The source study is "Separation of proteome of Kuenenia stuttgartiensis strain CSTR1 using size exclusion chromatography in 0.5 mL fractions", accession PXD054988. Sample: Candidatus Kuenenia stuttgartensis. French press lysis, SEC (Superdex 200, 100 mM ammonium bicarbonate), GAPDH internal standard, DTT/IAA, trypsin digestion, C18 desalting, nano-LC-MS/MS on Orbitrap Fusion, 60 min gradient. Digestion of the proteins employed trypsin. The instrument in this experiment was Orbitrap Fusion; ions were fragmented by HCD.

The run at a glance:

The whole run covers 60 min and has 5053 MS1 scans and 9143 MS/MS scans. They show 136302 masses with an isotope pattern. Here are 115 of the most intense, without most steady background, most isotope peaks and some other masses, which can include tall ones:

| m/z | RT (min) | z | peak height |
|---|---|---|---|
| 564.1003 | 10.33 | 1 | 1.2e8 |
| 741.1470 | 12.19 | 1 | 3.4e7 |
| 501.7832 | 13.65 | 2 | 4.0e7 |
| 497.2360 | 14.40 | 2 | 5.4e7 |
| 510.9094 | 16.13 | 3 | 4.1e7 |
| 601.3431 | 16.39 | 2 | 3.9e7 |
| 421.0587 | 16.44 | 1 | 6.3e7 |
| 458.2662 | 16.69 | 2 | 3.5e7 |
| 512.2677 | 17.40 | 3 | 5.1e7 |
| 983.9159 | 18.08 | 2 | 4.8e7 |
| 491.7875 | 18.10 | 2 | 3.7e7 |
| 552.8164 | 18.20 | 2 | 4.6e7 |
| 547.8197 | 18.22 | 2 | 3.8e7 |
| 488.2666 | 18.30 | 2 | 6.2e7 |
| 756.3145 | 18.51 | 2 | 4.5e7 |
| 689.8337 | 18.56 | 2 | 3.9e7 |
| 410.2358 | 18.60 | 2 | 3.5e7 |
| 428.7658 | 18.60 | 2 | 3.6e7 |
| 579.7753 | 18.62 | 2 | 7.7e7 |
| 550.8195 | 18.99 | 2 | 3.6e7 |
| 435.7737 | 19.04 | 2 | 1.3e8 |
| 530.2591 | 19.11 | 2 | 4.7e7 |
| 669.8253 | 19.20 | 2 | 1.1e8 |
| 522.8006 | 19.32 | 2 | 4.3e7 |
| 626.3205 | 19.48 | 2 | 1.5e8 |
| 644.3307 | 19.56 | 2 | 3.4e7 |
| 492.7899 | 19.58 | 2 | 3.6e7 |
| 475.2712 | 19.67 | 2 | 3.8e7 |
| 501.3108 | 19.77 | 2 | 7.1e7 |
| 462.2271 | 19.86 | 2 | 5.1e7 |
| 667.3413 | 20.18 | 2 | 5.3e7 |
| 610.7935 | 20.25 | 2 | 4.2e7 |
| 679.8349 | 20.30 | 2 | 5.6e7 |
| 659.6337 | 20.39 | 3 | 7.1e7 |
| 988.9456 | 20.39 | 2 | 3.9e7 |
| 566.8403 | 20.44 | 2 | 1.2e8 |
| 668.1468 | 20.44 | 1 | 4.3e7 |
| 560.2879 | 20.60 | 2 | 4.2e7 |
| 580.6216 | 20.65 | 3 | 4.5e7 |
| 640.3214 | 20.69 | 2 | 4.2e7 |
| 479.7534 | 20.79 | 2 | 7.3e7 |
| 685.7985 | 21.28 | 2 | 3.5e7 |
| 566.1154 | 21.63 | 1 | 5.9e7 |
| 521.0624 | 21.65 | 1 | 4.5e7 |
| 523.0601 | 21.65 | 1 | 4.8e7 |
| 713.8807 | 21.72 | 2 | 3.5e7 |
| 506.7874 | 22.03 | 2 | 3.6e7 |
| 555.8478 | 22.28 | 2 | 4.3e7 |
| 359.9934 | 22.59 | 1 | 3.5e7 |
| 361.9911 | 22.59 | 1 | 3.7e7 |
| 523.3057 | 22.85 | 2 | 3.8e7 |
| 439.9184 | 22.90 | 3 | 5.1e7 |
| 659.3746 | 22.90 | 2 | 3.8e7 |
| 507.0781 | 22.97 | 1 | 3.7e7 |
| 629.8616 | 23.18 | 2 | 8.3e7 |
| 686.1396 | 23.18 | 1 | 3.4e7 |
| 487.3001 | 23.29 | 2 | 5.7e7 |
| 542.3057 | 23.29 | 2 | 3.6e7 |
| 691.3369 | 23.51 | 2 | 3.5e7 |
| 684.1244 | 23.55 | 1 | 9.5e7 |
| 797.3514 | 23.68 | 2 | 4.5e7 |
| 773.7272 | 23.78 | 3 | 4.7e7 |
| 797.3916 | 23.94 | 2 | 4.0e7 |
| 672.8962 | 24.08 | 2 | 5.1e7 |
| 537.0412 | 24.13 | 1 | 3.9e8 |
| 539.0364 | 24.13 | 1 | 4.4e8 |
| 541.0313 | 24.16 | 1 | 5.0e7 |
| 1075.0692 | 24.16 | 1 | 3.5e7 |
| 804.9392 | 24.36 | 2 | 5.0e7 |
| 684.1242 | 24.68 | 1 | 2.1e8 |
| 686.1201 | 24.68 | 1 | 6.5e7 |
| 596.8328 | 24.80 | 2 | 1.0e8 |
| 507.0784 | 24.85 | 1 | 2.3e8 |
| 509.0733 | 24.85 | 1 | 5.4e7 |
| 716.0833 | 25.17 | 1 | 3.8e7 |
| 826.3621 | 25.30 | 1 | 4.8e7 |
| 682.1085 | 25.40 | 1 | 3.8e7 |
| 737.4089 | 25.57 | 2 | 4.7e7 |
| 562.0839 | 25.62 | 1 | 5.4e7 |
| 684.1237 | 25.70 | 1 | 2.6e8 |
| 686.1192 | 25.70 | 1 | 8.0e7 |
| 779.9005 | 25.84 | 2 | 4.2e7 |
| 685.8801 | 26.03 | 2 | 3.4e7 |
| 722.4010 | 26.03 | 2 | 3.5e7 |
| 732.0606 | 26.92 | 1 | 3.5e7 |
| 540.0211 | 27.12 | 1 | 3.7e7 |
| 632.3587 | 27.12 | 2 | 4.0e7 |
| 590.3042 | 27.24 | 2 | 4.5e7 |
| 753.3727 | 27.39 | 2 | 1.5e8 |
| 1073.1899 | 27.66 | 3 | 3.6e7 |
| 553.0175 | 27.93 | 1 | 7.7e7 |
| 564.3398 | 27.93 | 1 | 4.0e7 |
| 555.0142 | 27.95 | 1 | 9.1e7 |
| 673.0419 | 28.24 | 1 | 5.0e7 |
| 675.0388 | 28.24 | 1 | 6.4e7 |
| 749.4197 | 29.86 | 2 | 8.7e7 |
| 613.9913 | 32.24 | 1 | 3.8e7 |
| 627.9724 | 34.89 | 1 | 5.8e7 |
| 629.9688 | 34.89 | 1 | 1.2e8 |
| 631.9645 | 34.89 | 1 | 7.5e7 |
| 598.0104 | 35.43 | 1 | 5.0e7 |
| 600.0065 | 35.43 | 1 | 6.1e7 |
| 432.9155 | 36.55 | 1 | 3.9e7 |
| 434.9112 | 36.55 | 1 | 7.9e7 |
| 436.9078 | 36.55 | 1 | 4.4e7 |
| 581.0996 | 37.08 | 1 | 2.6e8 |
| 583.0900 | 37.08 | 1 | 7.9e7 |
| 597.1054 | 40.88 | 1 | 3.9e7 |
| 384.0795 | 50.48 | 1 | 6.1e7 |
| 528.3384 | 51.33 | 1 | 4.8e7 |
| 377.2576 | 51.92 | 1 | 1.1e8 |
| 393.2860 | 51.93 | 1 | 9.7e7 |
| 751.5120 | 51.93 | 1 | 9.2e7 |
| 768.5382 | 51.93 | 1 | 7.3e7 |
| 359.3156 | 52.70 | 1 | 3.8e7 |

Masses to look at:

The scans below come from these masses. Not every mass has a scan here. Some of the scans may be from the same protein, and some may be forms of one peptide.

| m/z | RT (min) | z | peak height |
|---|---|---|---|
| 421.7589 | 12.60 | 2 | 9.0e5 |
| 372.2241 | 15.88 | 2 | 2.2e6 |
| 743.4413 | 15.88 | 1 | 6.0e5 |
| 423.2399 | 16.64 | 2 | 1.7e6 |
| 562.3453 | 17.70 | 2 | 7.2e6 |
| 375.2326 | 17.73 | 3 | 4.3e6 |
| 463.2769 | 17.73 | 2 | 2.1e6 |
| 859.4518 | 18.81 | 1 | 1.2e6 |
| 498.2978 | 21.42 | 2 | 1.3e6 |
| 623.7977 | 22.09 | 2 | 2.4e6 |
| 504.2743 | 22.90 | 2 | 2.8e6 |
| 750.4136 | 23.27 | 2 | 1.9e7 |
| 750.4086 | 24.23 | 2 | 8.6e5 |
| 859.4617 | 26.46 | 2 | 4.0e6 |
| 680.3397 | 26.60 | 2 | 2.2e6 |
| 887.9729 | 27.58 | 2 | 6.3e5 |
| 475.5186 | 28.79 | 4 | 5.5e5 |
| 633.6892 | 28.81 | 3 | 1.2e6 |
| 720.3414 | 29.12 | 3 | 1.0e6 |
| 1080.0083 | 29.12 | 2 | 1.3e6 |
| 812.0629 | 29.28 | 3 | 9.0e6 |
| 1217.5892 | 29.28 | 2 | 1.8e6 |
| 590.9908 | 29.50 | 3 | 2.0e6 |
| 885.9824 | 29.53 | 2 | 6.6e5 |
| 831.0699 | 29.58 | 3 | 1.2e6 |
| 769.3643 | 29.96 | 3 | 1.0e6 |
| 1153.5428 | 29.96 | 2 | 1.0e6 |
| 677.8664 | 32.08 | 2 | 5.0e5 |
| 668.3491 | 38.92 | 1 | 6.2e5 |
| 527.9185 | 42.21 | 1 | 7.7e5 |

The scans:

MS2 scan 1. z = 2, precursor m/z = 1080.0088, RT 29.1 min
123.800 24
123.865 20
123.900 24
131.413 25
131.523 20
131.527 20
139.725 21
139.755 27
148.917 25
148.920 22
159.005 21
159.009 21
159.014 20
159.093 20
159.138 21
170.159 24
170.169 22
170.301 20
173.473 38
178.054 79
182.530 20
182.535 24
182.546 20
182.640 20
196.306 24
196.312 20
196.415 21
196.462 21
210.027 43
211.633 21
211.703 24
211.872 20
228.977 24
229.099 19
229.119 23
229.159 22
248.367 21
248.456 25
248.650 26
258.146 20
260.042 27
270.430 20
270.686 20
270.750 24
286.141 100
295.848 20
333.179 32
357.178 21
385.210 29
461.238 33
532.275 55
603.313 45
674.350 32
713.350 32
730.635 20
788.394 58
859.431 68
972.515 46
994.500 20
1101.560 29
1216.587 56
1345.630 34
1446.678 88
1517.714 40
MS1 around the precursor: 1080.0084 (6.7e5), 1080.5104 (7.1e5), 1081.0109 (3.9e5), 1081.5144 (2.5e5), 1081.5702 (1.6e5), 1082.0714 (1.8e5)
Suggested sequence: DGIVEQATEDELANAAAQADK (confident)
Protein: Threonine synthase (KsCSTR_15440, Q1Q1K9, Kuenenia stuttgartiensis)
Fragment ions:
  286.14 b3
  1446.68 y14
  859.43 y9
  788.39 y8
  1216.59 y12
  532.28 y5
  972.52 y10
  603.31 y6
  1517.71 y15
  1345.63 y13
  461.24 y4
  674.35 y7
  713.35 b7
  333.18 y3
  385.21 b4
  1101.56 y11
  229.12 internal-VE
  357.18 internal-VEQ
  258.15 a3

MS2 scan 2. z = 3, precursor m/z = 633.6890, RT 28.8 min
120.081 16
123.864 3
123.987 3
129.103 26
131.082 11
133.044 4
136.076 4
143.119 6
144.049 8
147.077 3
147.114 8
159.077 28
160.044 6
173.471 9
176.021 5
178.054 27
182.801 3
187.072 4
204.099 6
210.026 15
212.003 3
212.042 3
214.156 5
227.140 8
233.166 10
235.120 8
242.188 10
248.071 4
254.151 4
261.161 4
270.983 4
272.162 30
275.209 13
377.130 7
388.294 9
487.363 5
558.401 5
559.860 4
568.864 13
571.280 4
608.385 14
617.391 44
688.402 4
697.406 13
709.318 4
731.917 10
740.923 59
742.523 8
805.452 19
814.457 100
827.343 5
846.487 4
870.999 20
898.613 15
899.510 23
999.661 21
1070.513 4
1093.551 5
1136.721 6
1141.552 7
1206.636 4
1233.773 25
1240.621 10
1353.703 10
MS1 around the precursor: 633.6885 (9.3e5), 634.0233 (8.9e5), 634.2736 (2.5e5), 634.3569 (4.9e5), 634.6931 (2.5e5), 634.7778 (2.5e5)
Suggested sequence: TGLFSC[Carbamidomethyl]PHTGVALAVLKK (confident)
Protein: Threonine synthase (KsCSTR_15440, Q1Q1K9, Kuenenia stuttgartiensis)
Fragment ions:
  814.46 y15++
  740.92 y14++
  617.39 y12++
  272.16 b3
  159.08 b2
  129.10 y1-H2O
  1233.77 y12
  899.51 y17++
  999.66 y10
  871.00 y16++
  805.45 y15-H2O++
  120.08 imm. F
  898.61 y9
  608.39 y12-H2O++
  697.41 y13++
  275.21 y2
  568.86 y11++
  131.08 a2
  242.19 internal-LK
  731.92 y14-H2O++
  233.17 internal-LF-CO
  388.29 y3
  235.12 internal-PH
  742.52 y7
  147.11 y1
  1136.72 y11
  558.40 y5
  487.36 y4
  559.86 y11-H2O++
  254.15 b3-H2O
  261.16 internal-LF
  248.07 internal-SC[Carbamidomethyl]
  133.04 imm. C(cam)
  688.40 y13-H2O++

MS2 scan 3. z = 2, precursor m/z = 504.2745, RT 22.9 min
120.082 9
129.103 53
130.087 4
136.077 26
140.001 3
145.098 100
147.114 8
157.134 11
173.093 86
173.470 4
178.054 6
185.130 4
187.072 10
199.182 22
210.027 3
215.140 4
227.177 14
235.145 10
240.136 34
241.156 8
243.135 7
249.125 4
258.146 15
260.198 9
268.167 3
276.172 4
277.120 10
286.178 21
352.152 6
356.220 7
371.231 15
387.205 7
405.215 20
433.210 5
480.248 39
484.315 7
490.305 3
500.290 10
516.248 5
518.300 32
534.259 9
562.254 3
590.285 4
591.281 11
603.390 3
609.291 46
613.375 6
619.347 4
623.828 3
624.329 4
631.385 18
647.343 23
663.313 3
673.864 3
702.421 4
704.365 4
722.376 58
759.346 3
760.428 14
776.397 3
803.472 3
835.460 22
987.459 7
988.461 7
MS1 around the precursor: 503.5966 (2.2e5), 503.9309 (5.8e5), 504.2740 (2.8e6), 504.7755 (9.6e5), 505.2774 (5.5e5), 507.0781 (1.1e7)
Suggested sequence: TAILEKFEG (confident)
Protein: Threonine synthase (KsCSTR_15440, Q1Q1K9, Kuenenia stuttgartiensis)
Fragment ions:
  145.10 a2
  173.09 b2
  722.38 y6
  609.29 y5
  480.25 y4
  240.14 internal-EK-H2O
  518.30 internal-LEKF
  835.46 y7
  199.18 internal-IL-CO
  286.18 b3
  405.22 internal-EKF
  258.15 internal-EK
  371.23 internal-LEK
  227.18 internal-IL
  591.28 y5-H2O
  157.13 internal-AI-CO
  187.07 y2-H2O
  277.12 internal-FE
  534.26 internal-EKFE
  120.08 imm. F
  243.14 internal-LE
  387.21 internal-EKF-H2O
  484.32 internal-ILEK
  356.22 internal-ILE
  352.15 y3
  185.13 internal-AI
  249.13 internal-FE-CO
  276.17 internal-KF
  215.14 internal-LE-CO
  704.37 y6-H2O
  803.47 b7
  268.17 b3-H2O

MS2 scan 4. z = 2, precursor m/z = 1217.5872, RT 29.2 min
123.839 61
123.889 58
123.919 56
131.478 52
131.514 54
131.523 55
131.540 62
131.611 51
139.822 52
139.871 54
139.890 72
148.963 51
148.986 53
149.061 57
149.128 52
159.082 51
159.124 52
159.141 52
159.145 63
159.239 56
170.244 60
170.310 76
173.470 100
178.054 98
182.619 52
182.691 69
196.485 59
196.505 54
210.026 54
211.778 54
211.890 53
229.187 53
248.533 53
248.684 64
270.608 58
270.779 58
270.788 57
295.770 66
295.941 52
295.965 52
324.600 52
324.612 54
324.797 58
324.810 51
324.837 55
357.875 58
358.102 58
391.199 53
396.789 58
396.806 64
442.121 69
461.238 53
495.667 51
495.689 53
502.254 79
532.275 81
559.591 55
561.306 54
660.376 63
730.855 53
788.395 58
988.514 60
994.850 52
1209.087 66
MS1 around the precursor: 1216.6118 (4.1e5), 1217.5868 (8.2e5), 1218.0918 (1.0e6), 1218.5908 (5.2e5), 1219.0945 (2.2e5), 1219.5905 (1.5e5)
Against scan 1, the neutral mass is about 275.16 Da heavier. Shared peaks include scan 1's y4, y5 and y8. Moved by the same mass: that scan's b3 to 561.31 (b5 here), b4 to 660.38 (b6 here), b7 to 988.51 (b9 here).
Suggested sequence: KFDGIVEQATEDELANAAAQADK (fairly confident)
Protein: Threonine synthase (KsCSTR_15440, Q1Q1K9, Kuenenia stuttgartiensis)
Fragment ions:
  532.28 y5
  1209.09 precursor-NH3++
  660.38 b6
  988.51 b9
  788.40 y8
  561.31 b5
  461.24 y4
  391.20 b3

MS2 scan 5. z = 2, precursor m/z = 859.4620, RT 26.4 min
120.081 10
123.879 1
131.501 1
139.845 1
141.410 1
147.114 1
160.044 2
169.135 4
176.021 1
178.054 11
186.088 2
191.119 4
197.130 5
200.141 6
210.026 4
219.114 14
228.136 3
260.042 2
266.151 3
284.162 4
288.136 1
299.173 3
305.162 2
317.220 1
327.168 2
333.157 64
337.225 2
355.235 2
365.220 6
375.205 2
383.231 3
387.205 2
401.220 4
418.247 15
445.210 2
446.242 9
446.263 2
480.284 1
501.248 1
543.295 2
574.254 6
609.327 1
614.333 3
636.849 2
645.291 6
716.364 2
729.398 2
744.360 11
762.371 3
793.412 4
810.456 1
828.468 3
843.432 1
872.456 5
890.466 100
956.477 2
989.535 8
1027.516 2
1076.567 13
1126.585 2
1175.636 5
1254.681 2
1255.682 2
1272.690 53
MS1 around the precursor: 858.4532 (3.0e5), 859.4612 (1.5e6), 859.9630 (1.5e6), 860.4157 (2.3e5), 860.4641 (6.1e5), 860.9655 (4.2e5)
Suggested sequence: FANLPVSVPPSYEAVK (confident)
Protein: Threonine synthase (KsCSTR_15440, Q1Q1K9, Kuenenia stuttgartiensis)
Fragment ions:
  890.47 y8
  333.16 b3
  1272.69 y12
  418.25 a4
  219.11 b2
  1076.57 y10
  120.08 imm. F
  446.24 b4
  989.54 y9
  574.25 internal-PPSYE
  200.14 internal-NL-CO
  645.29 internal-PPSYEA
  1175.64 y11
  872.46 y8-H2O
  197.13 internal-PV
  793.41 y7
  169.14 internal-PV-CO
  191.12 a2
  284.16 internal-PVS
  266.15 internal-PVS-H2O
  828.47 b8
  383.23 internal-PVSV
  228.14 internal-NL
  299.17 internal-ANL
  636.85 y12++
  305.16 a3
  1255.68 y12-H2O isotope
  186.09 internal-AN
  445.21 internal-PPSY
  446.26 y4
  1254.68 y12-H2O
  543.30 b5
  729.40 b7
  810.46 b8-H2O
  609.33 y5
  480.28 internal-PVSVP
  317.22 y3
  147.11 y1

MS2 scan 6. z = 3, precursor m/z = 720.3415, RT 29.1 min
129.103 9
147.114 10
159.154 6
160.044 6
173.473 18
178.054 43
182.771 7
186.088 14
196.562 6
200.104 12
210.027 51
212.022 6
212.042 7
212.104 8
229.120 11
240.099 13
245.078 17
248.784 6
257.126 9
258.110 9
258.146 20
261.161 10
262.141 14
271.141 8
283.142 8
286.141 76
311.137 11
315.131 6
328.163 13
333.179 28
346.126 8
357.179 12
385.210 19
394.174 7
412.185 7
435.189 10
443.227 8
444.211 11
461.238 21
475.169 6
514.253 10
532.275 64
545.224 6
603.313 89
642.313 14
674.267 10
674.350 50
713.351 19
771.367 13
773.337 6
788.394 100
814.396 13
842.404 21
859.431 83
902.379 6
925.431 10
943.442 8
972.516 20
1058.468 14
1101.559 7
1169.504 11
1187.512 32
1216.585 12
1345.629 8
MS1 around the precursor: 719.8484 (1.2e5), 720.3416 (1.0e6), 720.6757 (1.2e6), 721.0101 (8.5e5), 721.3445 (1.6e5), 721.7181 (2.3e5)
Same neutral mass as scan 1, in a different charge state and at about the same time. Recurring here: scan 1's y6, y7, y8, y9, y10, y11, y12 and y13.
Suggested sequence: DGIVEQATEDELANAAAQADK (confident)
Protein: Threonine synthase (KsCSTR_15440, Q1Q1K9, Kuenenia stuttgartiensis)
Fragment ions:
  788.39 y8
  603.31 y6
  859.43 y9
  286.14 b3
  532.28 y5
  674.35 y7
  1187.51 b11
  333.18 y3
  461.24 y4
  842.40 y9-NH3
  972.52 y10
  258.15 a3
  385.21 b4
  713.35 b7
  245.08 internal-ED
  642.31 b6
  186.09 internal-AN
  1058.47 b10
  262.14 y2
  328.16 internal-ANAA
  814.40 b8
  771.37 y8-NH3
  240.10 internal-EQ-H2O
  1216.59 y12
  200.10 internal-QA
  357.18 internal-VEQ
  444.21 y4-NH3
  229.12 internal-VE
  1169.50 b11-H2O
  514.25 b5
  925.43 b9-H2O
  147.11 y1
  129.10 y1-H2O
  258.11 internal-EQ
  257.13 internal-ANA
  271.14 internal-AAQ
  443.23 y4-H2O
  346.13 internal-TED
  943.44 b9
  1345.63 y13
  1101.56 y11
  315.13 internal-QAD
  475.17 internal-TEDE

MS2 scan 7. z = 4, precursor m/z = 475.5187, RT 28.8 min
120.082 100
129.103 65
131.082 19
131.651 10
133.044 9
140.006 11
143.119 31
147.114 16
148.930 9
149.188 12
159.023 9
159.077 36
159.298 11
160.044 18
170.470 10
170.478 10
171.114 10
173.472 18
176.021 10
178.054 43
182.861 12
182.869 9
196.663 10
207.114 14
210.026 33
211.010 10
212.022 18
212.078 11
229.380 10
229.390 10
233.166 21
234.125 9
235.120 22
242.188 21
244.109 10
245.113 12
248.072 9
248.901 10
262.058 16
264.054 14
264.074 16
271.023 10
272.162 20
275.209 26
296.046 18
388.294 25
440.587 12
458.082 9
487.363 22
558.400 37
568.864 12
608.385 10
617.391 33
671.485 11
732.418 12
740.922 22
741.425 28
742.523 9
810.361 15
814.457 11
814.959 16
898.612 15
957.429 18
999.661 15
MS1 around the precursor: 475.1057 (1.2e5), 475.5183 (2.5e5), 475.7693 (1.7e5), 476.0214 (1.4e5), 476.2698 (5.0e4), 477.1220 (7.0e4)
Same neutral mass as scan 2, at another charge and at about the same time. Recurring here: that scan's y5, y7, y9, y10, y11++, y12++, y14++ and y15++.
Suggested sequence: TGLFSC[Carbamidomethyl]PHTGVALAVLKK (confident)
Protein: Threonine synthase (KsCSTR_15440, Q1Q1K9, Kuenenia stuttgartiensis)
Fragment ions:
  120.08 imm. F
  129.10 y1-H2O
  558.40 y5
  159.08 b2
  617.39 y12++
  741.43 y14++ isotope
  275.21 y2
  388.29 y3
  487.36 y4
  740.92 y14++
  272.16 b3
  131.08 a2
  814.96 y15++ isotope
  147.11 y1
  999.66 y10
  898.61 y9
  568.86 y11++
  814.46 y15++
  671.49 y6
  608.39 y12-H2O++
  133.04 imm. C(cam)
  742.52 y7

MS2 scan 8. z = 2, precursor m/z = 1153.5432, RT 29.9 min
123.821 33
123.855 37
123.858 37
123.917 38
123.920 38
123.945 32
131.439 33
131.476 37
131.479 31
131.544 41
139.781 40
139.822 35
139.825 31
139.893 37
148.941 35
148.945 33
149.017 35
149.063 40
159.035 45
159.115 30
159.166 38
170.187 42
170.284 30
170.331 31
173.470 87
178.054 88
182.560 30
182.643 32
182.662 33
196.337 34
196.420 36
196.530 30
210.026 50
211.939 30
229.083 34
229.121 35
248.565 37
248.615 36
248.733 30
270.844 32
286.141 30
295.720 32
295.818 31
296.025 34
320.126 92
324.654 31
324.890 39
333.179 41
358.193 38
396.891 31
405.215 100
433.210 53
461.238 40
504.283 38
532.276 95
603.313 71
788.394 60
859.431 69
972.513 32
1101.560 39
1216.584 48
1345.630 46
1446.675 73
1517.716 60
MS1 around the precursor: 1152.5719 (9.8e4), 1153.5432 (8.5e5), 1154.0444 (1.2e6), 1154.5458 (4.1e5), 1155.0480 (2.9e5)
Relative to scan 4, this peptide measures about 128.09 Da lighter. Shared peaks include scan 4's y4 and y8. Moved by the same mass: scan 4's b5 to 433.21 (b4 here), b6 to 532.28 (b5 here).
Suggested sequence: FDGIVEQATEDELANAAAQADK (confident)
Protein: Threonine synthase (KsCSTR_15440, Q1Q1K9, Kuenenia stuttgartiensis)
Fragment ions:
  405.22 a4
  532.28 b5
  320.13 b3
  1446.68 y14
  603.31 y6
  859.43 y9
  1517.72 y15
  788.39 y8
  433.21 b4
  1216.58 y12
  1345.63 y13
  333.18 y3
  461.24 y4
  1101.56 y11
  504.28 a5
  972.51 y10
  286.14 internal-DGI

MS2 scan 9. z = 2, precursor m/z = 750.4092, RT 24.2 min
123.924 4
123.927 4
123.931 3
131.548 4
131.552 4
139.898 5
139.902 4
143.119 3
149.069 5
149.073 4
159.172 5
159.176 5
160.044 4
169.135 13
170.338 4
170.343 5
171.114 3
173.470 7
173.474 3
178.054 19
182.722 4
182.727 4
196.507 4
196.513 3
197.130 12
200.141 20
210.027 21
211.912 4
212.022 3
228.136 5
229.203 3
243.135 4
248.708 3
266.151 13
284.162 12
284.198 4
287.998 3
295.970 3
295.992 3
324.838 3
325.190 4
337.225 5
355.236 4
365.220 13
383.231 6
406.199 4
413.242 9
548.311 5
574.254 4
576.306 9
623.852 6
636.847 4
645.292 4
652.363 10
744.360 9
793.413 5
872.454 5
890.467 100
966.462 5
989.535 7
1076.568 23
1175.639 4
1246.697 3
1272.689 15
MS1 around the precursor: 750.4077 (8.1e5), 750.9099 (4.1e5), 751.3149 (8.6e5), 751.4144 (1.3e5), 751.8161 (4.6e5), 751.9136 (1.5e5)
Relative to scan 5, the neutral mass is about 218.11 Da lighter. The peaks in common include scan 5's y7, y8, y9, y10, y11, y12 and y12++. Moved by the same mass: that scan's b4 to 228.14 (b2 here), b5 to 325.19 (b3 here).
Suggested sequence: NLPVSVPPSYEAVK (fairly confident)
Protein: Threonine synthase (KsCSTR_15440, Q1Q1K9, Kuenenia stuttgartiensis)
Fragment ions:
  890.47 y8
  1076.57 y10
  200.14 a2
  1272.69 y12
  266.15 internal-PVS-H2O
  284.16 internal-PVS
  989.54 y9
  383.23 internal-PVSV
  793.41 y7
  872.45 y8-H2O
  228.14 b2
  574.25 internal-PPSYE
  645.29 internal-PPSYEA
  1175.64 y11
  325.19 b3
  636.85 y12++

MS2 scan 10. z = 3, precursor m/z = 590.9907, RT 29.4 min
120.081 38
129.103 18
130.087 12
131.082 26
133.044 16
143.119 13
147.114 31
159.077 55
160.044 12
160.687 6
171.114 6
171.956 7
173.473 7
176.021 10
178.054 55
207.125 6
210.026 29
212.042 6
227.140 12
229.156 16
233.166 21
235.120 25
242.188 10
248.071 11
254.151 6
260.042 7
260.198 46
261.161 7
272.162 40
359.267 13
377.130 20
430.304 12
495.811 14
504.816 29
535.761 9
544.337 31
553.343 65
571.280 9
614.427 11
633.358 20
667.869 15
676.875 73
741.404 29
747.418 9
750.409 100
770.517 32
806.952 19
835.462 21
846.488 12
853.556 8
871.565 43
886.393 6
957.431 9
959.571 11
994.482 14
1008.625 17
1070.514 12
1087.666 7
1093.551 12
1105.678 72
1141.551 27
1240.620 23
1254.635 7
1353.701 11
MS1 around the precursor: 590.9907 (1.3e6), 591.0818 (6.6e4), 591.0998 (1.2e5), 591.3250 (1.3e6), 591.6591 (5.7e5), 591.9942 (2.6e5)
Against scan 2, the neutral mass is about 128.09 Da lighter. Recurring here: scan 2's b2, b3 and y1. Shifted by that mass: scan 2's y3 to 260.20 (y2 here), y4 to 359.27 (y3 here), y5 to 430.30 (y4 here), y7 to 614.43 (y6 here), y9 to 770.52 (y8 here).
Suggested sequence: TGLFSC[Carbamidomethyl]PHTGVALAVLK (confident)
Protein: Threonine synthase (KsCSTR_15440, Q1Q1K9, Kuenenia stuttgartiensis)
Fragment ions:
  750.41 y14++
  676.88 y13++
  1105.68 y11
  553.34 y11++
  159.08 b2
  260.20 y2
  871.57 y9
  272.16 b3
  120.08 imm. F
  770.52 y8
  147.11 y1
  544.34 y11-H2O++
  504.82 y10++
  741.40 y14-H2O++
  131.08 a2
  235.12 internal-PH
  233.17 internal-LF-CO
  835.46 y16++
  633.36 y12++
  806.95 y15++
  129.10 y1-H2O
  1008.63 y10
  133.04 imm. C(cam)
  667.87 y13-H2O++
  495.81 y10-H2O++
  143.12 internal-GL-CO
  359.27 y3
  130.09 y1-NH3
  430.30 y4
  248.07 internal-SC[Carbamidomethyl]
  614.43 y6
  242.19 y2-H2O
  853.56 y9-H2O
  261.16 internal-LF
  1087.67 y11-H2O
  254.15 b3-H2O
  171.11 internal-GL
  207.13 internal-PH-CO

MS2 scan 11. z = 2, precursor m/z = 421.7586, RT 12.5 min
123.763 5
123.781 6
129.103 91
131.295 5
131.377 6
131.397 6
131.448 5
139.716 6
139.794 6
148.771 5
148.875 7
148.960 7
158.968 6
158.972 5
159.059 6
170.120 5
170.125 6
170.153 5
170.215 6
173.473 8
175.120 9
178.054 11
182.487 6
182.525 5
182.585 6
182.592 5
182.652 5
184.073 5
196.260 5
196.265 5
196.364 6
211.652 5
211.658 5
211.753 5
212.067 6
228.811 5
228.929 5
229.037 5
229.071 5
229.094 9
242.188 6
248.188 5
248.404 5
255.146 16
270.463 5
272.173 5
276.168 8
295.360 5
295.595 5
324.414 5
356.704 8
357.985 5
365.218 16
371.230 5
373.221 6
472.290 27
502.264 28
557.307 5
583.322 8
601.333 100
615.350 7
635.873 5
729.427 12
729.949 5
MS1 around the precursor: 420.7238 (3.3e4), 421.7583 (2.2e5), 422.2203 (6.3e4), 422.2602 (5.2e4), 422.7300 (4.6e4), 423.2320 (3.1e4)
Suggested sequence: LKEVTPR (confident)
Protein: Threonine synthase (KsCSTR_15440, Q1Q1K9, Kuenenia stuttgartiensis)
Fragment ions:
  601.33 y5
  472.29 y4
  255.15 y2-NH3
  365.22 y6++
  729.43 y6
  175.12 y1
  356.70 y6-NH3++
  583.32 y5-H2O
  373.22 y3
  242.19 b2
  272.17 y2
  371.23 b3

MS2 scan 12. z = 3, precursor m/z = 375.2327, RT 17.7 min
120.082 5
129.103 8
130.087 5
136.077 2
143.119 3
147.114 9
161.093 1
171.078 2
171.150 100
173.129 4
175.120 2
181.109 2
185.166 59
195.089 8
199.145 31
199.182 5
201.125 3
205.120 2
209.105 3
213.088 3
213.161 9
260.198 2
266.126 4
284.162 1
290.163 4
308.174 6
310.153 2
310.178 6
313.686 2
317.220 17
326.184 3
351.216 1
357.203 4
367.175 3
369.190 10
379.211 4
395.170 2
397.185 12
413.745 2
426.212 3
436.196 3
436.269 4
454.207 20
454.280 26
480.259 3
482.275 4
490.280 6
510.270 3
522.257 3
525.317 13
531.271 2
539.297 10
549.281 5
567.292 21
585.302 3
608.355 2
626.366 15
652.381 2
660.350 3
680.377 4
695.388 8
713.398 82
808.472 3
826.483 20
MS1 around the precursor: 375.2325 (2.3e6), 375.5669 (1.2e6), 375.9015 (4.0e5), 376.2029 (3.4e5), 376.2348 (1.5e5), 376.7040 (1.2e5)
Suggested sequence: VVVISTAHGLK (confident)
Protein: Threonine synthase (KsCSTR_15440, Q1Q1K9, Kuenenia stuttgartiensis)
Fragment ions:
  171.15 a2
  713.40 y7
  185.17 internal-VI-CO
  199.15 b2
  454.28 y4
  826.48 y8
  317.22 y3
  626.37 y6
  525.32 y5
  397.19 internal-STAH
  147.11 y1
  213.16 internal-VI
  195.09 internal-HG
  695.39 y7-H2O
  129.10 y1-H2O
  308.17 internal-HGL
  130.09 y1-NH3
  266.13 internal-AHG
  436.27 y4-H2O
  379.21 internal-AHGL
  173.13 internal-IS-CO
  357.20 y7++
  209.11 internal-AH
  201.13 internal-IS
  808.47 y8-H2O
  367.18 internal-TAHG
  310.15 internal-TAH
  181.11 internal-AH-CO
  608.36 y6-H2O
  260.20 y2
  413.75 y8++
  313.69 y6++

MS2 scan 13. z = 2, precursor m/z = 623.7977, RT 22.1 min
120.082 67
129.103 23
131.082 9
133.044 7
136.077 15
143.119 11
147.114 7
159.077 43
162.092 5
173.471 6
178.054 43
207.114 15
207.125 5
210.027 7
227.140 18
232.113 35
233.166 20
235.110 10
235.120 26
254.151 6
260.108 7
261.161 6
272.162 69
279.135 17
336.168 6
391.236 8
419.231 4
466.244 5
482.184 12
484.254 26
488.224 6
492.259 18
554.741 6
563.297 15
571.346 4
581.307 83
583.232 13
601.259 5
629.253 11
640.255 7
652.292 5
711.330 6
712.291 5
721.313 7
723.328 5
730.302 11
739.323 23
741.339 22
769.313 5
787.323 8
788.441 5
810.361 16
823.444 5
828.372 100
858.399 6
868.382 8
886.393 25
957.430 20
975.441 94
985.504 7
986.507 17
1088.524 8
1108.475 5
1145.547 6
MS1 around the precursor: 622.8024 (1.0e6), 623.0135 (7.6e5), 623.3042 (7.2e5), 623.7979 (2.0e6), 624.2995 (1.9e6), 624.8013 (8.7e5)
Compared with scan 10, the neutral mass is about 524.37 Da lighter. The peaks in common include scan 10's b2 and b3. Moved by the same mass, divided by the ion's charge: that scan's y10 to 484.25 (y5 here), y11 to 581.31 (y6 here), y14++ to 488.22 (y9++ here).
Suggested sequence: TGLFSC[Carbamidomethyl]PHTGVA (confident)
Protein: Threonine synthase (KsCSTR_15440, Q1Q1K9, Kuenenia stuttgartiensis)
Fragment ions:
  828.37 y8
  975.44 y9
  581.31 y6
  272.16 b3
  120.08 imm. F
  159.08 b2
  235.12 internal-PH
  484.25 y5
  741.34 y7
  233.17 internal-LF-CO
  957.43 y9-H2O
  492.26 internal-PHTGV
  810.36 y8-H2O
  207.11 internal-FS-CO
  563.30 y6-H2O
  482.18 internal-SC[Carbamidomethyl]PH
  235.11 internal-FS
  131.08 a2
  391.24 a4
  1088.52 y10
  133.04 imm. C(cam)
  336.17 internal-PHT
  1145.55 y11
  261.16 internal-LF
  488.22 y9++
  254.15 b3-H2O
  207.13 internal-PH-CO
  466.24 y5-H2O
  723.33 y7-H2O
  419.23 b4

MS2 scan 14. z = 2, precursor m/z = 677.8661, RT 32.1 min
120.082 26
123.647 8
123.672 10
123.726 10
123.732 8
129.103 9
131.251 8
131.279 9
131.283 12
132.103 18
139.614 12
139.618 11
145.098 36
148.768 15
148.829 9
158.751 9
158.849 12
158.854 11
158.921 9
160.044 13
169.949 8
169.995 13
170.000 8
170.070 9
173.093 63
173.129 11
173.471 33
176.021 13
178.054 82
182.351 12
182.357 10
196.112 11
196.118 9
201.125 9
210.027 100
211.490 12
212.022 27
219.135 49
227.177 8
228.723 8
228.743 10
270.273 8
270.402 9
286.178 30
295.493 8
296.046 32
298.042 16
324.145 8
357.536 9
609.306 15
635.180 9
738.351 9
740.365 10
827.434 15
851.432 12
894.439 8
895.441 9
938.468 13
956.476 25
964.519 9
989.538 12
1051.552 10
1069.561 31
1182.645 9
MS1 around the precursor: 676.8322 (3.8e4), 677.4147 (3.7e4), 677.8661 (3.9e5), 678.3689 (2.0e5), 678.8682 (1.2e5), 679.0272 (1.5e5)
Relative to scan 3, this peptide measures about 347.18 Da heavier. Shared peaks include that scan's b2 and b3. Shifted by that mass: scan 3's y4 to 827.43 (y7 here), y5 to 956.48 (y8 here), y6 to 1069.56 (y9 here), y7 to 1182.65 (y10 here).
Suggested sequence: TAILEKFEGFSL (confident)
Protein: Threonine synthase (KsCSTR_15440, Q1Q1K9, Kuenenia stuttgartiensis)
Fragment ions:
  173.09 b2
  219.14 y2
  145.10 a2
  1069.56 y9
  286.18 b3
  120.08 imm. F
  956.48 y8
  132.10 y1
  827.43 y7
  938.47 y8-H2O
  989.54 b9
  1051.55 y9-H2O
  1182.65 y10
  201.13 y2-H2O

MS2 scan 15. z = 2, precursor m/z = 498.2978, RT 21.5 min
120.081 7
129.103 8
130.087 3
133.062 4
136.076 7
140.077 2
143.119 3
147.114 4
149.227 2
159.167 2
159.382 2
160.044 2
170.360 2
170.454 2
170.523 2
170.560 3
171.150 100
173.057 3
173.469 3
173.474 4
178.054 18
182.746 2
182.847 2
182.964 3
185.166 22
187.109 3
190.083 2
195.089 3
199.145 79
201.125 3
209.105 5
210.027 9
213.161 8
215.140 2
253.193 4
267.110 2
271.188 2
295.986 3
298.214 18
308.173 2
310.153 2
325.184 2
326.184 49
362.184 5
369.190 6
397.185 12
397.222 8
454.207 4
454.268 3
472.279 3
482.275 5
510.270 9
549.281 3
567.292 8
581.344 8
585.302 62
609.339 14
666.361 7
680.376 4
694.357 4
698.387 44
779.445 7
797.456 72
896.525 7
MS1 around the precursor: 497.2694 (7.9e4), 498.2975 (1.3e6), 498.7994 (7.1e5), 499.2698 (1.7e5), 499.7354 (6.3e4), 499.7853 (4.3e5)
Against scan 12, this peptide measures about 128.10 Da lighter. Recurring here: that scan's b2. Shifted by that mass: scan 12's y4 to 326.18 (y3 here), y5 to 397.22 (y4 here), y7 to 585.30 (y6 here), y8 to 698.39 (y7 here).
Suggested sequence: VVVISTAHGL (confident)
Protein: Threonine synthase (KsCSTR_15440, Q1Q1K9, Kuenenia stuttgartiensis)
Fragment ions:
  171.15 a2
  199.15 b2
  797.46 y8
  585.30 y6
  326.18 y3
  698.39 y7
  185.17 internal-VI-CO
  298.21 b3
  397.19 internal-STAH
  567.29 y6-H2O
  213.16 internal-VI
  397.22 y4
  779.45 y8-H2O
  896.53 y9
  209.11 internal-AH
  680.38 y7-H2O
  201.13 internal-IS
  195.09 internal-HG
  308.17 y3-H2O
  310.15 internal-TAH

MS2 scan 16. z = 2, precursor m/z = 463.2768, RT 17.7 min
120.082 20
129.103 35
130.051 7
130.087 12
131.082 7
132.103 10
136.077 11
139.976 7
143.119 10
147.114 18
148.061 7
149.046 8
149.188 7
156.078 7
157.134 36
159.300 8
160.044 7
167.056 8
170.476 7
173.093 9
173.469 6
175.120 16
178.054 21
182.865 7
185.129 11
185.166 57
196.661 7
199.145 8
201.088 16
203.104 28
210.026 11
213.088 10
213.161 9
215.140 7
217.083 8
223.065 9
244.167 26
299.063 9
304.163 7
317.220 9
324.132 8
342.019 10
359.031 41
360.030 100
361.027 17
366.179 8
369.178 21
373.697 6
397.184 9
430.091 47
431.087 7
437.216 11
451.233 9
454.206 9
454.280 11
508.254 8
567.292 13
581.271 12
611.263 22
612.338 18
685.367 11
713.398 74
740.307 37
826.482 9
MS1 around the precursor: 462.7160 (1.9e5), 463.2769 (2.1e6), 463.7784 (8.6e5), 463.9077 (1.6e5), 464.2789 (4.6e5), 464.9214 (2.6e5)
Relative to scan 12, the neutral mass is about 198.14 Da lighter. The two peak together, so the shorter may have broken off the longer in the ion source. Recurring here: that scan's y1, y3, y4, y7 and y8.
Suggested sequence: VISTAHGLK (confident)
Protein: Threonine synthase (KsCSTR_15440, Q1Q1K9, Kuenenia stuttgartiensis)
Fragment ions:
  713.40 y7
  185.17 a2
  129.10 y1-H2O
  147.11 y1
  130.09 y1-NH3
  454.28 y4
  317.22 y3
  826.48 y8
  213.16 b2

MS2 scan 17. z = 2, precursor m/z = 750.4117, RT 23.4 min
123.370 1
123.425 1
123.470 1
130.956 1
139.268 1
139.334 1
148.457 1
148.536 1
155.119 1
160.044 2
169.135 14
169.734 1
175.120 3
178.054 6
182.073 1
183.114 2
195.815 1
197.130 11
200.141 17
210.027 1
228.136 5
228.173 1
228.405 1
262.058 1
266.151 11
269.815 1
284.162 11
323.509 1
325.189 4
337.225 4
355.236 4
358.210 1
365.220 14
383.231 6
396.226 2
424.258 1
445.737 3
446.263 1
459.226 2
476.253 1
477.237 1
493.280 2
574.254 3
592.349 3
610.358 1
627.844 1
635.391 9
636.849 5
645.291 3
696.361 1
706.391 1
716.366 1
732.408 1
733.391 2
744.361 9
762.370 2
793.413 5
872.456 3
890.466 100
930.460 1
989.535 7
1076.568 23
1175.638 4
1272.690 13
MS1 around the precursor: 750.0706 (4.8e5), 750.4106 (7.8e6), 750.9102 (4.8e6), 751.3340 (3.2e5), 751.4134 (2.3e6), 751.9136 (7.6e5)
Same precursor as scan 9. Shared peaks include scan 9's b3, y7, y8, y9, y10, y11, y12 and y12++.
Suggested sequence: NLPVSVPPSYEAVK (confident)
Protein: Threonine synthase (KsCSTR_15440, Q1Q1K9, Kuenenia stuttgartiensis)
Fragment ions:
  890.47 y8
  1076.57 y10
  200.14 a2
  169.14 internal-PV-CO
  1272.69 y12
  284.16 internal-PVS
  197.13 internal-PV
  266.15 internal-PVS-H2O
  989.54 y9
  383.23 internal-PVSV
  793.41 y7
  228.14 b2
  636.85 y12++
  1175.64 y11
  325.19 b3
  445.74 y8++
  574.25 internal-PPSYE
  592.35 b6-H2O
  645.29 internal-PPSYEA
  872.46 y8-H2O
  493.28 b5-H2O
  696.36 y6
  610.36 b6
  627.84 y12-H2O++
  424.26 b4
  228.17 y2-H2O
  446.26 y4

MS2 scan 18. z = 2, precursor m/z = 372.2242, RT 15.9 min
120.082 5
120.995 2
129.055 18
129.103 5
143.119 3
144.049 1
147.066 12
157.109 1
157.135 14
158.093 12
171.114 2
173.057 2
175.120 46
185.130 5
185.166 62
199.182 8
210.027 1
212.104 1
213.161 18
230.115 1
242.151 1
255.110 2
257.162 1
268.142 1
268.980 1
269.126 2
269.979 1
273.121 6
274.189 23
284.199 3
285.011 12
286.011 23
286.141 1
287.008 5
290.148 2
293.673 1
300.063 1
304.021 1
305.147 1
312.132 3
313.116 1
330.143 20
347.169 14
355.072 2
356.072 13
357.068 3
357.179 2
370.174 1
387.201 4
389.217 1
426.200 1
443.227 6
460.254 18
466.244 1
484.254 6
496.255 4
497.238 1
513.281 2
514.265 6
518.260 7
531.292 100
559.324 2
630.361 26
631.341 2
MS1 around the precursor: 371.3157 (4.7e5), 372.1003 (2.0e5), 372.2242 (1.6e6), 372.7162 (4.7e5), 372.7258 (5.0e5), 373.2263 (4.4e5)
Suggested sequence: IGLADVR (fairly confident)
Protein: Uncharacterized protein (KsCSTR_29880, Q1Q5M7, Kuenenia stuttgartiensis)
Fragment ions:
  175.12 y1
  630.36 y6
  274.19 y2
  460.25 y4
  158.09 y1-NH3
  443.23 y4-NH3
  284.20 b3
  143.12 a2
  171.11 b2
  357.18 internal-GLAD
  257.16 y2-NH3
  286.14 internal-ADV
  389.22 y3
  242.15 internal-GLA
  157.11 y1-H2O

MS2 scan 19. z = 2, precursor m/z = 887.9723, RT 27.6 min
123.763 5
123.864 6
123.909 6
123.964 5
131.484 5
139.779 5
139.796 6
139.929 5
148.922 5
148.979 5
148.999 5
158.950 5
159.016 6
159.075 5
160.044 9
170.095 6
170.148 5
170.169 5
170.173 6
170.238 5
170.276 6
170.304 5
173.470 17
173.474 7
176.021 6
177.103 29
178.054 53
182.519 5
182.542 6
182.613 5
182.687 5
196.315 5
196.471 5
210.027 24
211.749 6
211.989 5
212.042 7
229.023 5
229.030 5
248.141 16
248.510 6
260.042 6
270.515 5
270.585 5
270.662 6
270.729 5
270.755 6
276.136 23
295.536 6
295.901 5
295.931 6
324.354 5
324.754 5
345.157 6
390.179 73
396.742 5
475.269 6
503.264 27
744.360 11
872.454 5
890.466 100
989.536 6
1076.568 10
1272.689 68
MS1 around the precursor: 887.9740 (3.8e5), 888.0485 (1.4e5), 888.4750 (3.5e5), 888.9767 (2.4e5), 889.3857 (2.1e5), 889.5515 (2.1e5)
Suggested sequence: [Carbamidomethyl]-FANLPVSVPPSYEAVK (tentative)
Protein: Threonine synthase (KsCSTR_15440, Q1Q1K9, Kuenenia stuttgartiensis), if the peptide is right
Fragment ions:
  890.47 y8
  390.18 b3
  1272.69 y12
  177.10 a1
  503.26 b4
  276.14 b2
  248.14 a2
  1076.57 y10
  475.27 a4
  989.54 y9
  872.45 y8-H2O

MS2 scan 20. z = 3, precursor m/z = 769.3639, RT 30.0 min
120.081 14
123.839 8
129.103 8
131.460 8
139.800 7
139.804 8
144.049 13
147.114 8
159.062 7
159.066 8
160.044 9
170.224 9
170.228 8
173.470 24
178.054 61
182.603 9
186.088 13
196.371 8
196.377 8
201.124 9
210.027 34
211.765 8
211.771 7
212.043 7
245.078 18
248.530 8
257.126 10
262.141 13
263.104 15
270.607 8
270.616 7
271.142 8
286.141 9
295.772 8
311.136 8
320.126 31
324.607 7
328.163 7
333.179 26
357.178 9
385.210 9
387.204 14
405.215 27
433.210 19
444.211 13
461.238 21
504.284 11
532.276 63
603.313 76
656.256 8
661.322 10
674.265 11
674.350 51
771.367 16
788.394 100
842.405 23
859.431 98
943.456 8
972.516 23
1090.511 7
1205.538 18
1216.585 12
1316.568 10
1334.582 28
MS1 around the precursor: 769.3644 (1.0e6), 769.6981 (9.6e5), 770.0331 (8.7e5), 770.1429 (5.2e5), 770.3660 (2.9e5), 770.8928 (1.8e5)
Same neutral mass as scan 8, in a different charge state and at about the same time. Shared peaks include that scan's b5, y3, y4, y6, y8, y9, y10 and y12.
Suggested sequence: FDGIVEQATEDELANAAAQADK (confident)
Protein: Threonine synthase (KsCSTR_15440, Q1Q1K9, Kuenenia stuttgartiensis)
Fragment ions:
  788.39 y8
  859.43 y9
  603.31 y6
  532.28 b5
  674.35 y7
  320.13 b3
  1334.58 b12
  405.22 a4
  333.18 y3
  842.41 b8-H2O
  972.52 y10
  461.24 y4
  433.21 b4
  245.08 internal-ED
  1205.54 b11
  771.37 b7-H2O
  263.10 b2
  120.08 imm. F
  186.09 internal-AN
  444.21 y4-NH3
  262.14 y2
  1216.59 y12
  504.28 a5
  257.13 internal-ANA
  661.32 b6
  1316.57 b12-H2O
  286.14 internal-DGI
  385.21 internal-DGIV
  357.18 internal-VEQ
  943.46 b9-H2O
  147.11 y1
  129.10 y1-H2O
  271.14 internal-AAQ
  328.16 internal-ANAA
  1090.51 b10

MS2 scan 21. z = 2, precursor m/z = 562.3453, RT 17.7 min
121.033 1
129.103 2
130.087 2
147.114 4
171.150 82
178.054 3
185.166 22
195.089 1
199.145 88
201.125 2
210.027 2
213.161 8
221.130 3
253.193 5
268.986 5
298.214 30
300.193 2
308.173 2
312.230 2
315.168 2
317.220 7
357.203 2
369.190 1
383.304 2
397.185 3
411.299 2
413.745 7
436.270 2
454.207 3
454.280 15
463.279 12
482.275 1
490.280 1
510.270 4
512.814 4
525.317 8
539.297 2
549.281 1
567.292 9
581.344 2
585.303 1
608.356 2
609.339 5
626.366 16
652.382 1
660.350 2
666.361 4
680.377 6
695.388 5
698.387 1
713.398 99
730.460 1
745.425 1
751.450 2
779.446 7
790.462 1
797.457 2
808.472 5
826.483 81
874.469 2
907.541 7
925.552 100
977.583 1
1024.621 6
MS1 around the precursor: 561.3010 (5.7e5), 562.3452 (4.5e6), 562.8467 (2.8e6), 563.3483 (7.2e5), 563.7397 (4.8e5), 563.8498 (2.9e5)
The same neutral mass as scan 12, at another charge and at about the same time. Shared peaks include scan 12's y3, y4, y5, y6, y7, y7++, y8 and y8++.
Suggested sequence: VVVISTAHGLK (confident)
Protein: Threonine synthase (KsCSTR_15440, Q1Q1K9, Kuenenia stuttgartiensis)
Fragment ions:
  925.55 y9
  713.40 y7
  199.15 b2
  171.15 a2
  826.48 y8
  298.21 b3
  185.17 internal-VI-CO
  626.37 y6
  454.28 y4
  463.28 y9++
  213.16 internal-VI
  525.32 y5
  413.75 y8++
  907.54 y9-H2O
  317.22 y3
  1024.62 y10
  695.39 y7-H2O
  808.47 y8-H2O
  609.34 y6-NH3
  512.81 y10++
  147.11 y1
  397.19 internal-STAH
  357.20 y7++
  312.23 internal-VVI
  129.10 y1-H2O
  308.17 internal-HGL
  383.30 a4
  300.19 y3-NH3
  436.27 y4-H2O
  411.30 b4
  608.36 y6-H2O
  130.09 y1-NH3
  201.13 internal-IS
  195.09 internal-HG
  977.58 b10

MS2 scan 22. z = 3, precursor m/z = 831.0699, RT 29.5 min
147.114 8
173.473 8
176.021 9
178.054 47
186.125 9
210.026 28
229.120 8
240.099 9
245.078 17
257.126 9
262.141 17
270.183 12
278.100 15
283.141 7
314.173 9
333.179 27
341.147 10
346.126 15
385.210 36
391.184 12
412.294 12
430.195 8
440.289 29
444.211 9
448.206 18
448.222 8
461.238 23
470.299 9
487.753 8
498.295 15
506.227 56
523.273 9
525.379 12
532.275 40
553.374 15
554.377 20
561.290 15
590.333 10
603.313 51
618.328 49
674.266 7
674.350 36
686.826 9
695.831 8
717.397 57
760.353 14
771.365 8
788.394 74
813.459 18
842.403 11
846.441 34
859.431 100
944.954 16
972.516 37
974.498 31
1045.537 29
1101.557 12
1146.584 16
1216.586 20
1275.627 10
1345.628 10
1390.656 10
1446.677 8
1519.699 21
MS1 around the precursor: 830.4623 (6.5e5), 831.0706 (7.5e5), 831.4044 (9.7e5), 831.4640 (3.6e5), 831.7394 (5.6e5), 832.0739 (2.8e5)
Compared with scan 4, this peptide measures about 57.03 Da heavier. Shared peaks include scan 4's y4, y5 and y8. Moved by the same mass: that scan's b3 to 448.22, b5 to 618.33, b6 to 717.40, b9 to 1045.54.
Suggested sequence: [Carbamidomethyl]-KFDGIVEQATEDELANAAAQADK (leaning); K[Carbamidomethyl]FDGIVEQATEDELANAAAQADK (doubtful)
Protein: Threonine synthase (KsCSTR_15440, Q1Q1K9, Kuenenia stuttgartiensis)
Fragment ions for the leading candidate:
  859.43 y9
  788.39 y8
  717.40 b6
  603.31 y6
  618.33 b5
  532.28 y5
  972.52 y10
  385.21 internal-DGIV
  674.35 y7
  846.44 b7
  974.50 b8
  1045.54 b9
  333.18 y3
  461.24 y4
  1519.70 b13
  1216.59 y12
  245.08 internal-ED
  262.14 y2
  1146.58 b10
  944.95 b17++
  346.13 internal-TED
  760.35 b13++
  270.18 internal-GIV
  1101.56 y11
  842.40 y9-NH3
  1345.63 y13
  1275.63 b11
  590.33 a5
  1390.66 b12
  444.21 y4-NH3
  186.13 b1
  686.83 b12-H2O++
  257.13 internal-ANA
  314.17 internal-ELA
  523.27 b9++
  771.37 y8-NH3
  430.20 internal-EQAT
  1446.68 y14
  448.22 b3
  229.12 internal-VE
  695.83 b12++
  487.75 b8++
  147.11 y1

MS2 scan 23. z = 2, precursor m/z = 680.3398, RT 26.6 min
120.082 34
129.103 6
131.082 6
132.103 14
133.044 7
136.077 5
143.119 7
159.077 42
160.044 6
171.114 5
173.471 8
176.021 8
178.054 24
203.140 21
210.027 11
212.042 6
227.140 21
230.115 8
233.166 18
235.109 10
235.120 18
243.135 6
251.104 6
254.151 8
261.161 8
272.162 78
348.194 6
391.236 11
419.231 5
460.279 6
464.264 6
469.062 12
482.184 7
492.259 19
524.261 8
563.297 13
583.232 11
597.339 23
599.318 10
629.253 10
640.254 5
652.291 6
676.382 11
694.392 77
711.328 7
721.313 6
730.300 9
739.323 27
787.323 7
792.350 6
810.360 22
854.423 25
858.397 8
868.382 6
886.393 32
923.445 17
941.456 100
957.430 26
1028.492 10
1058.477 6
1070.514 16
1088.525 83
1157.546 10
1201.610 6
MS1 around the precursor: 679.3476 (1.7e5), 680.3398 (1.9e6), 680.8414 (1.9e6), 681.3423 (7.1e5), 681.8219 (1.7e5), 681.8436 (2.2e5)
Against scan 13, this peptide measures about 113.08 Da heavier. Shared peaks include scan 13's b2, b3 and b4. Shifted by that mass: that scan's y5 to 597.34 (y6 here), y6 to 694.39 (y7 here), y7 to 854.42 (y8 here), y8 to 941.46 (y9 here), y9 to 1088.53 (y10 here).
Suggested sequence: TGLFSC[Carbamidomethyl]PHTGVAL (confident)
Protein: Threonine synthase (KsCSTR_15440, Q1Q1K9, Kuenenia stuttgartiensis)
Fragment ions:
  941.46 y9
  1088.53 y10
  272.16 b3
  694.39 y7
  159.08 b2
  120.08 imm. F
  854.42 y8
  597.34 y6
  203.14 y2
  492.26 internal-PHTGV
  233.17 internal-LF-CO
  235.12 internal-PH
  923.45 y9-H2O
  1070.51 y10-H2O
  132.10 y1
  563.30 internal-PHTGVA
  391.24 a4
  676.38 y7-H2O
  235.11 internal-FS
  1157.55 b11
  254.15 b3-H2O
  261.16 internal-LF
  133.04 imm. C(cam)
  143.12 internal-GL-CO
  482.18 internal-SC[Carbamidomethyl]PH
  1201.61 y11
  460.28 y5
  131.08 a2
  348.19 internal-LFS
  1058.48 b10
  171.11 internal-GL
  419.23 b4

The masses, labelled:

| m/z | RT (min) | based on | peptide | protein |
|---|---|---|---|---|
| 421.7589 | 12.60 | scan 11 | LKEVTPR | Threonine synthase (Q1Q1K9) |
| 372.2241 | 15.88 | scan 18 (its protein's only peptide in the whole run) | IGLADVR | Uncharacterized protein (Q1Q5M7) (rests on one peptide) |
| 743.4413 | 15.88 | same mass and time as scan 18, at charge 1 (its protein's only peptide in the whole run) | IGLADVR | Uncharacterized protein (Q1Q5M7) (rests on one peptide) |
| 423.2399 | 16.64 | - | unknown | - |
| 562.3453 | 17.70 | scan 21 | VVVISTAHGLK | Threonine synthase (Q1Q1K9) |
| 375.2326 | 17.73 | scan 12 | VVVISTAHGLK | Threonine synthase (Q1Q1K9) |
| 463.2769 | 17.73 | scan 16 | VISTAHGLK | Threonine synthase (Q1Q1K9) |
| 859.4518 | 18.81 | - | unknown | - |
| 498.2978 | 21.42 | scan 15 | VVVISTAHGL | Threonine synthase (Q1Q1K9) |
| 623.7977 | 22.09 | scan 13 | TGLFSC[Carbamidomethyl]PHTGVA | Threonine synthase (Q1Q1K9) |
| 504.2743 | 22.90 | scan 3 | TAILEKFEG | Threonine synthase (Q1Q1K9) |
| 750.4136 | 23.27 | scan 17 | NLPVSVPPSYEAVK | Threonine synthase (Q1Q1K9) |
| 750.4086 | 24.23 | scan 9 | NLPVSVPPSYEAVK | Threonine synthase (Q1Q1K9) |
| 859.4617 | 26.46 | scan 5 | FANLPVSVPPSYEAVK | Threonine synthase (Q1Q1K9) |
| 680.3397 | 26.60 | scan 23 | TGLFSC[Carbamidomethyl]PHTGVAL | Threonine synthase (Q1Q1K9) |
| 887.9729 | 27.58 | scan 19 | [Carbamidomethyl]-FANLPVSVPPSYEAVK (only a guess) | Threonine synthase (Q1Q1K9), if the peptide is right |
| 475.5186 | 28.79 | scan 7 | TGLFSC[Carbamidomethyl]PHTGVALAVLKK | Threonine synthase (Q1Q1K9) |
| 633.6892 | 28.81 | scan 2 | TGLFSC[Carbamidomethyl]PHTGVALAVLKK | Threonine synthase (Q1Q1K9) |
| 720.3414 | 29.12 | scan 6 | DGIVEQATEDELANAAAQADK | Threonine synthase (Q1Q1K9) |
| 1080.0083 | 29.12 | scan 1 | DGIVEQATEDELANAAAQADK | Threonine synthase (Q1Q1K9) |
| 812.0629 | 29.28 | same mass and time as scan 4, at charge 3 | KFDGIVEQATEDELANAAAQADK | Threonine synthase (Q1Q1K9) |
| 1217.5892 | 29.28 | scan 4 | KFDGIVEQATEDELANAAAQADK | Threonine synthase (Q1Q1K9) |
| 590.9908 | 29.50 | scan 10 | TGLFSC[Carbamidomethyl]PHTGVALAVLK | Threonine synthase (Q1Q1K9) |
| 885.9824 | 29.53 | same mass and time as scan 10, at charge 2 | TGLFSC[Carbamidomethyl]PHTGVALAVLK | Threonine synthase (Q1Q1K9) |
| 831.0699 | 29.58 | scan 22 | [Carbamidomethyl]-KFDGIVEQATEDELANAAAQADK (site uncertain) | Threonine synthase (Q1Q1K9) |
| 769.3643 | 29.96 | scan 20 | FDGIVEQATEDELANAAAQADK | Threonine synthase (Q1Q1K9) |
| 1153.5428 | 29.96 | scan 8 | FDGIVEQATEDELANAAAQADK | Threonine synthase (Q1Q1K9) |
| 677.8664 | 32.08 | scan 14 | TAILEKFEGFSL | Threonine synthase (Q1Q1K9) |
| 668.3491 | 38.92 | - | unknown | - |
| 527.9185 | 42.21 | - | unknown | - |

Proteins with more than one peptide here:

- Scans 1, 2, 3, 4, 5, 6, 7, 8, 9, 10, 11, 12, 13, 14, 15, 16, 17, 20, 21, 22 and 23: 15 peptides of Threonine synthase (KsCSTR_15440, Q1Q1K9, Kuenenia stuttgartiensis). These scans cover residues 335-375, 388-398 and 411-445 of its 445 residues. Scan 19 may belong here too.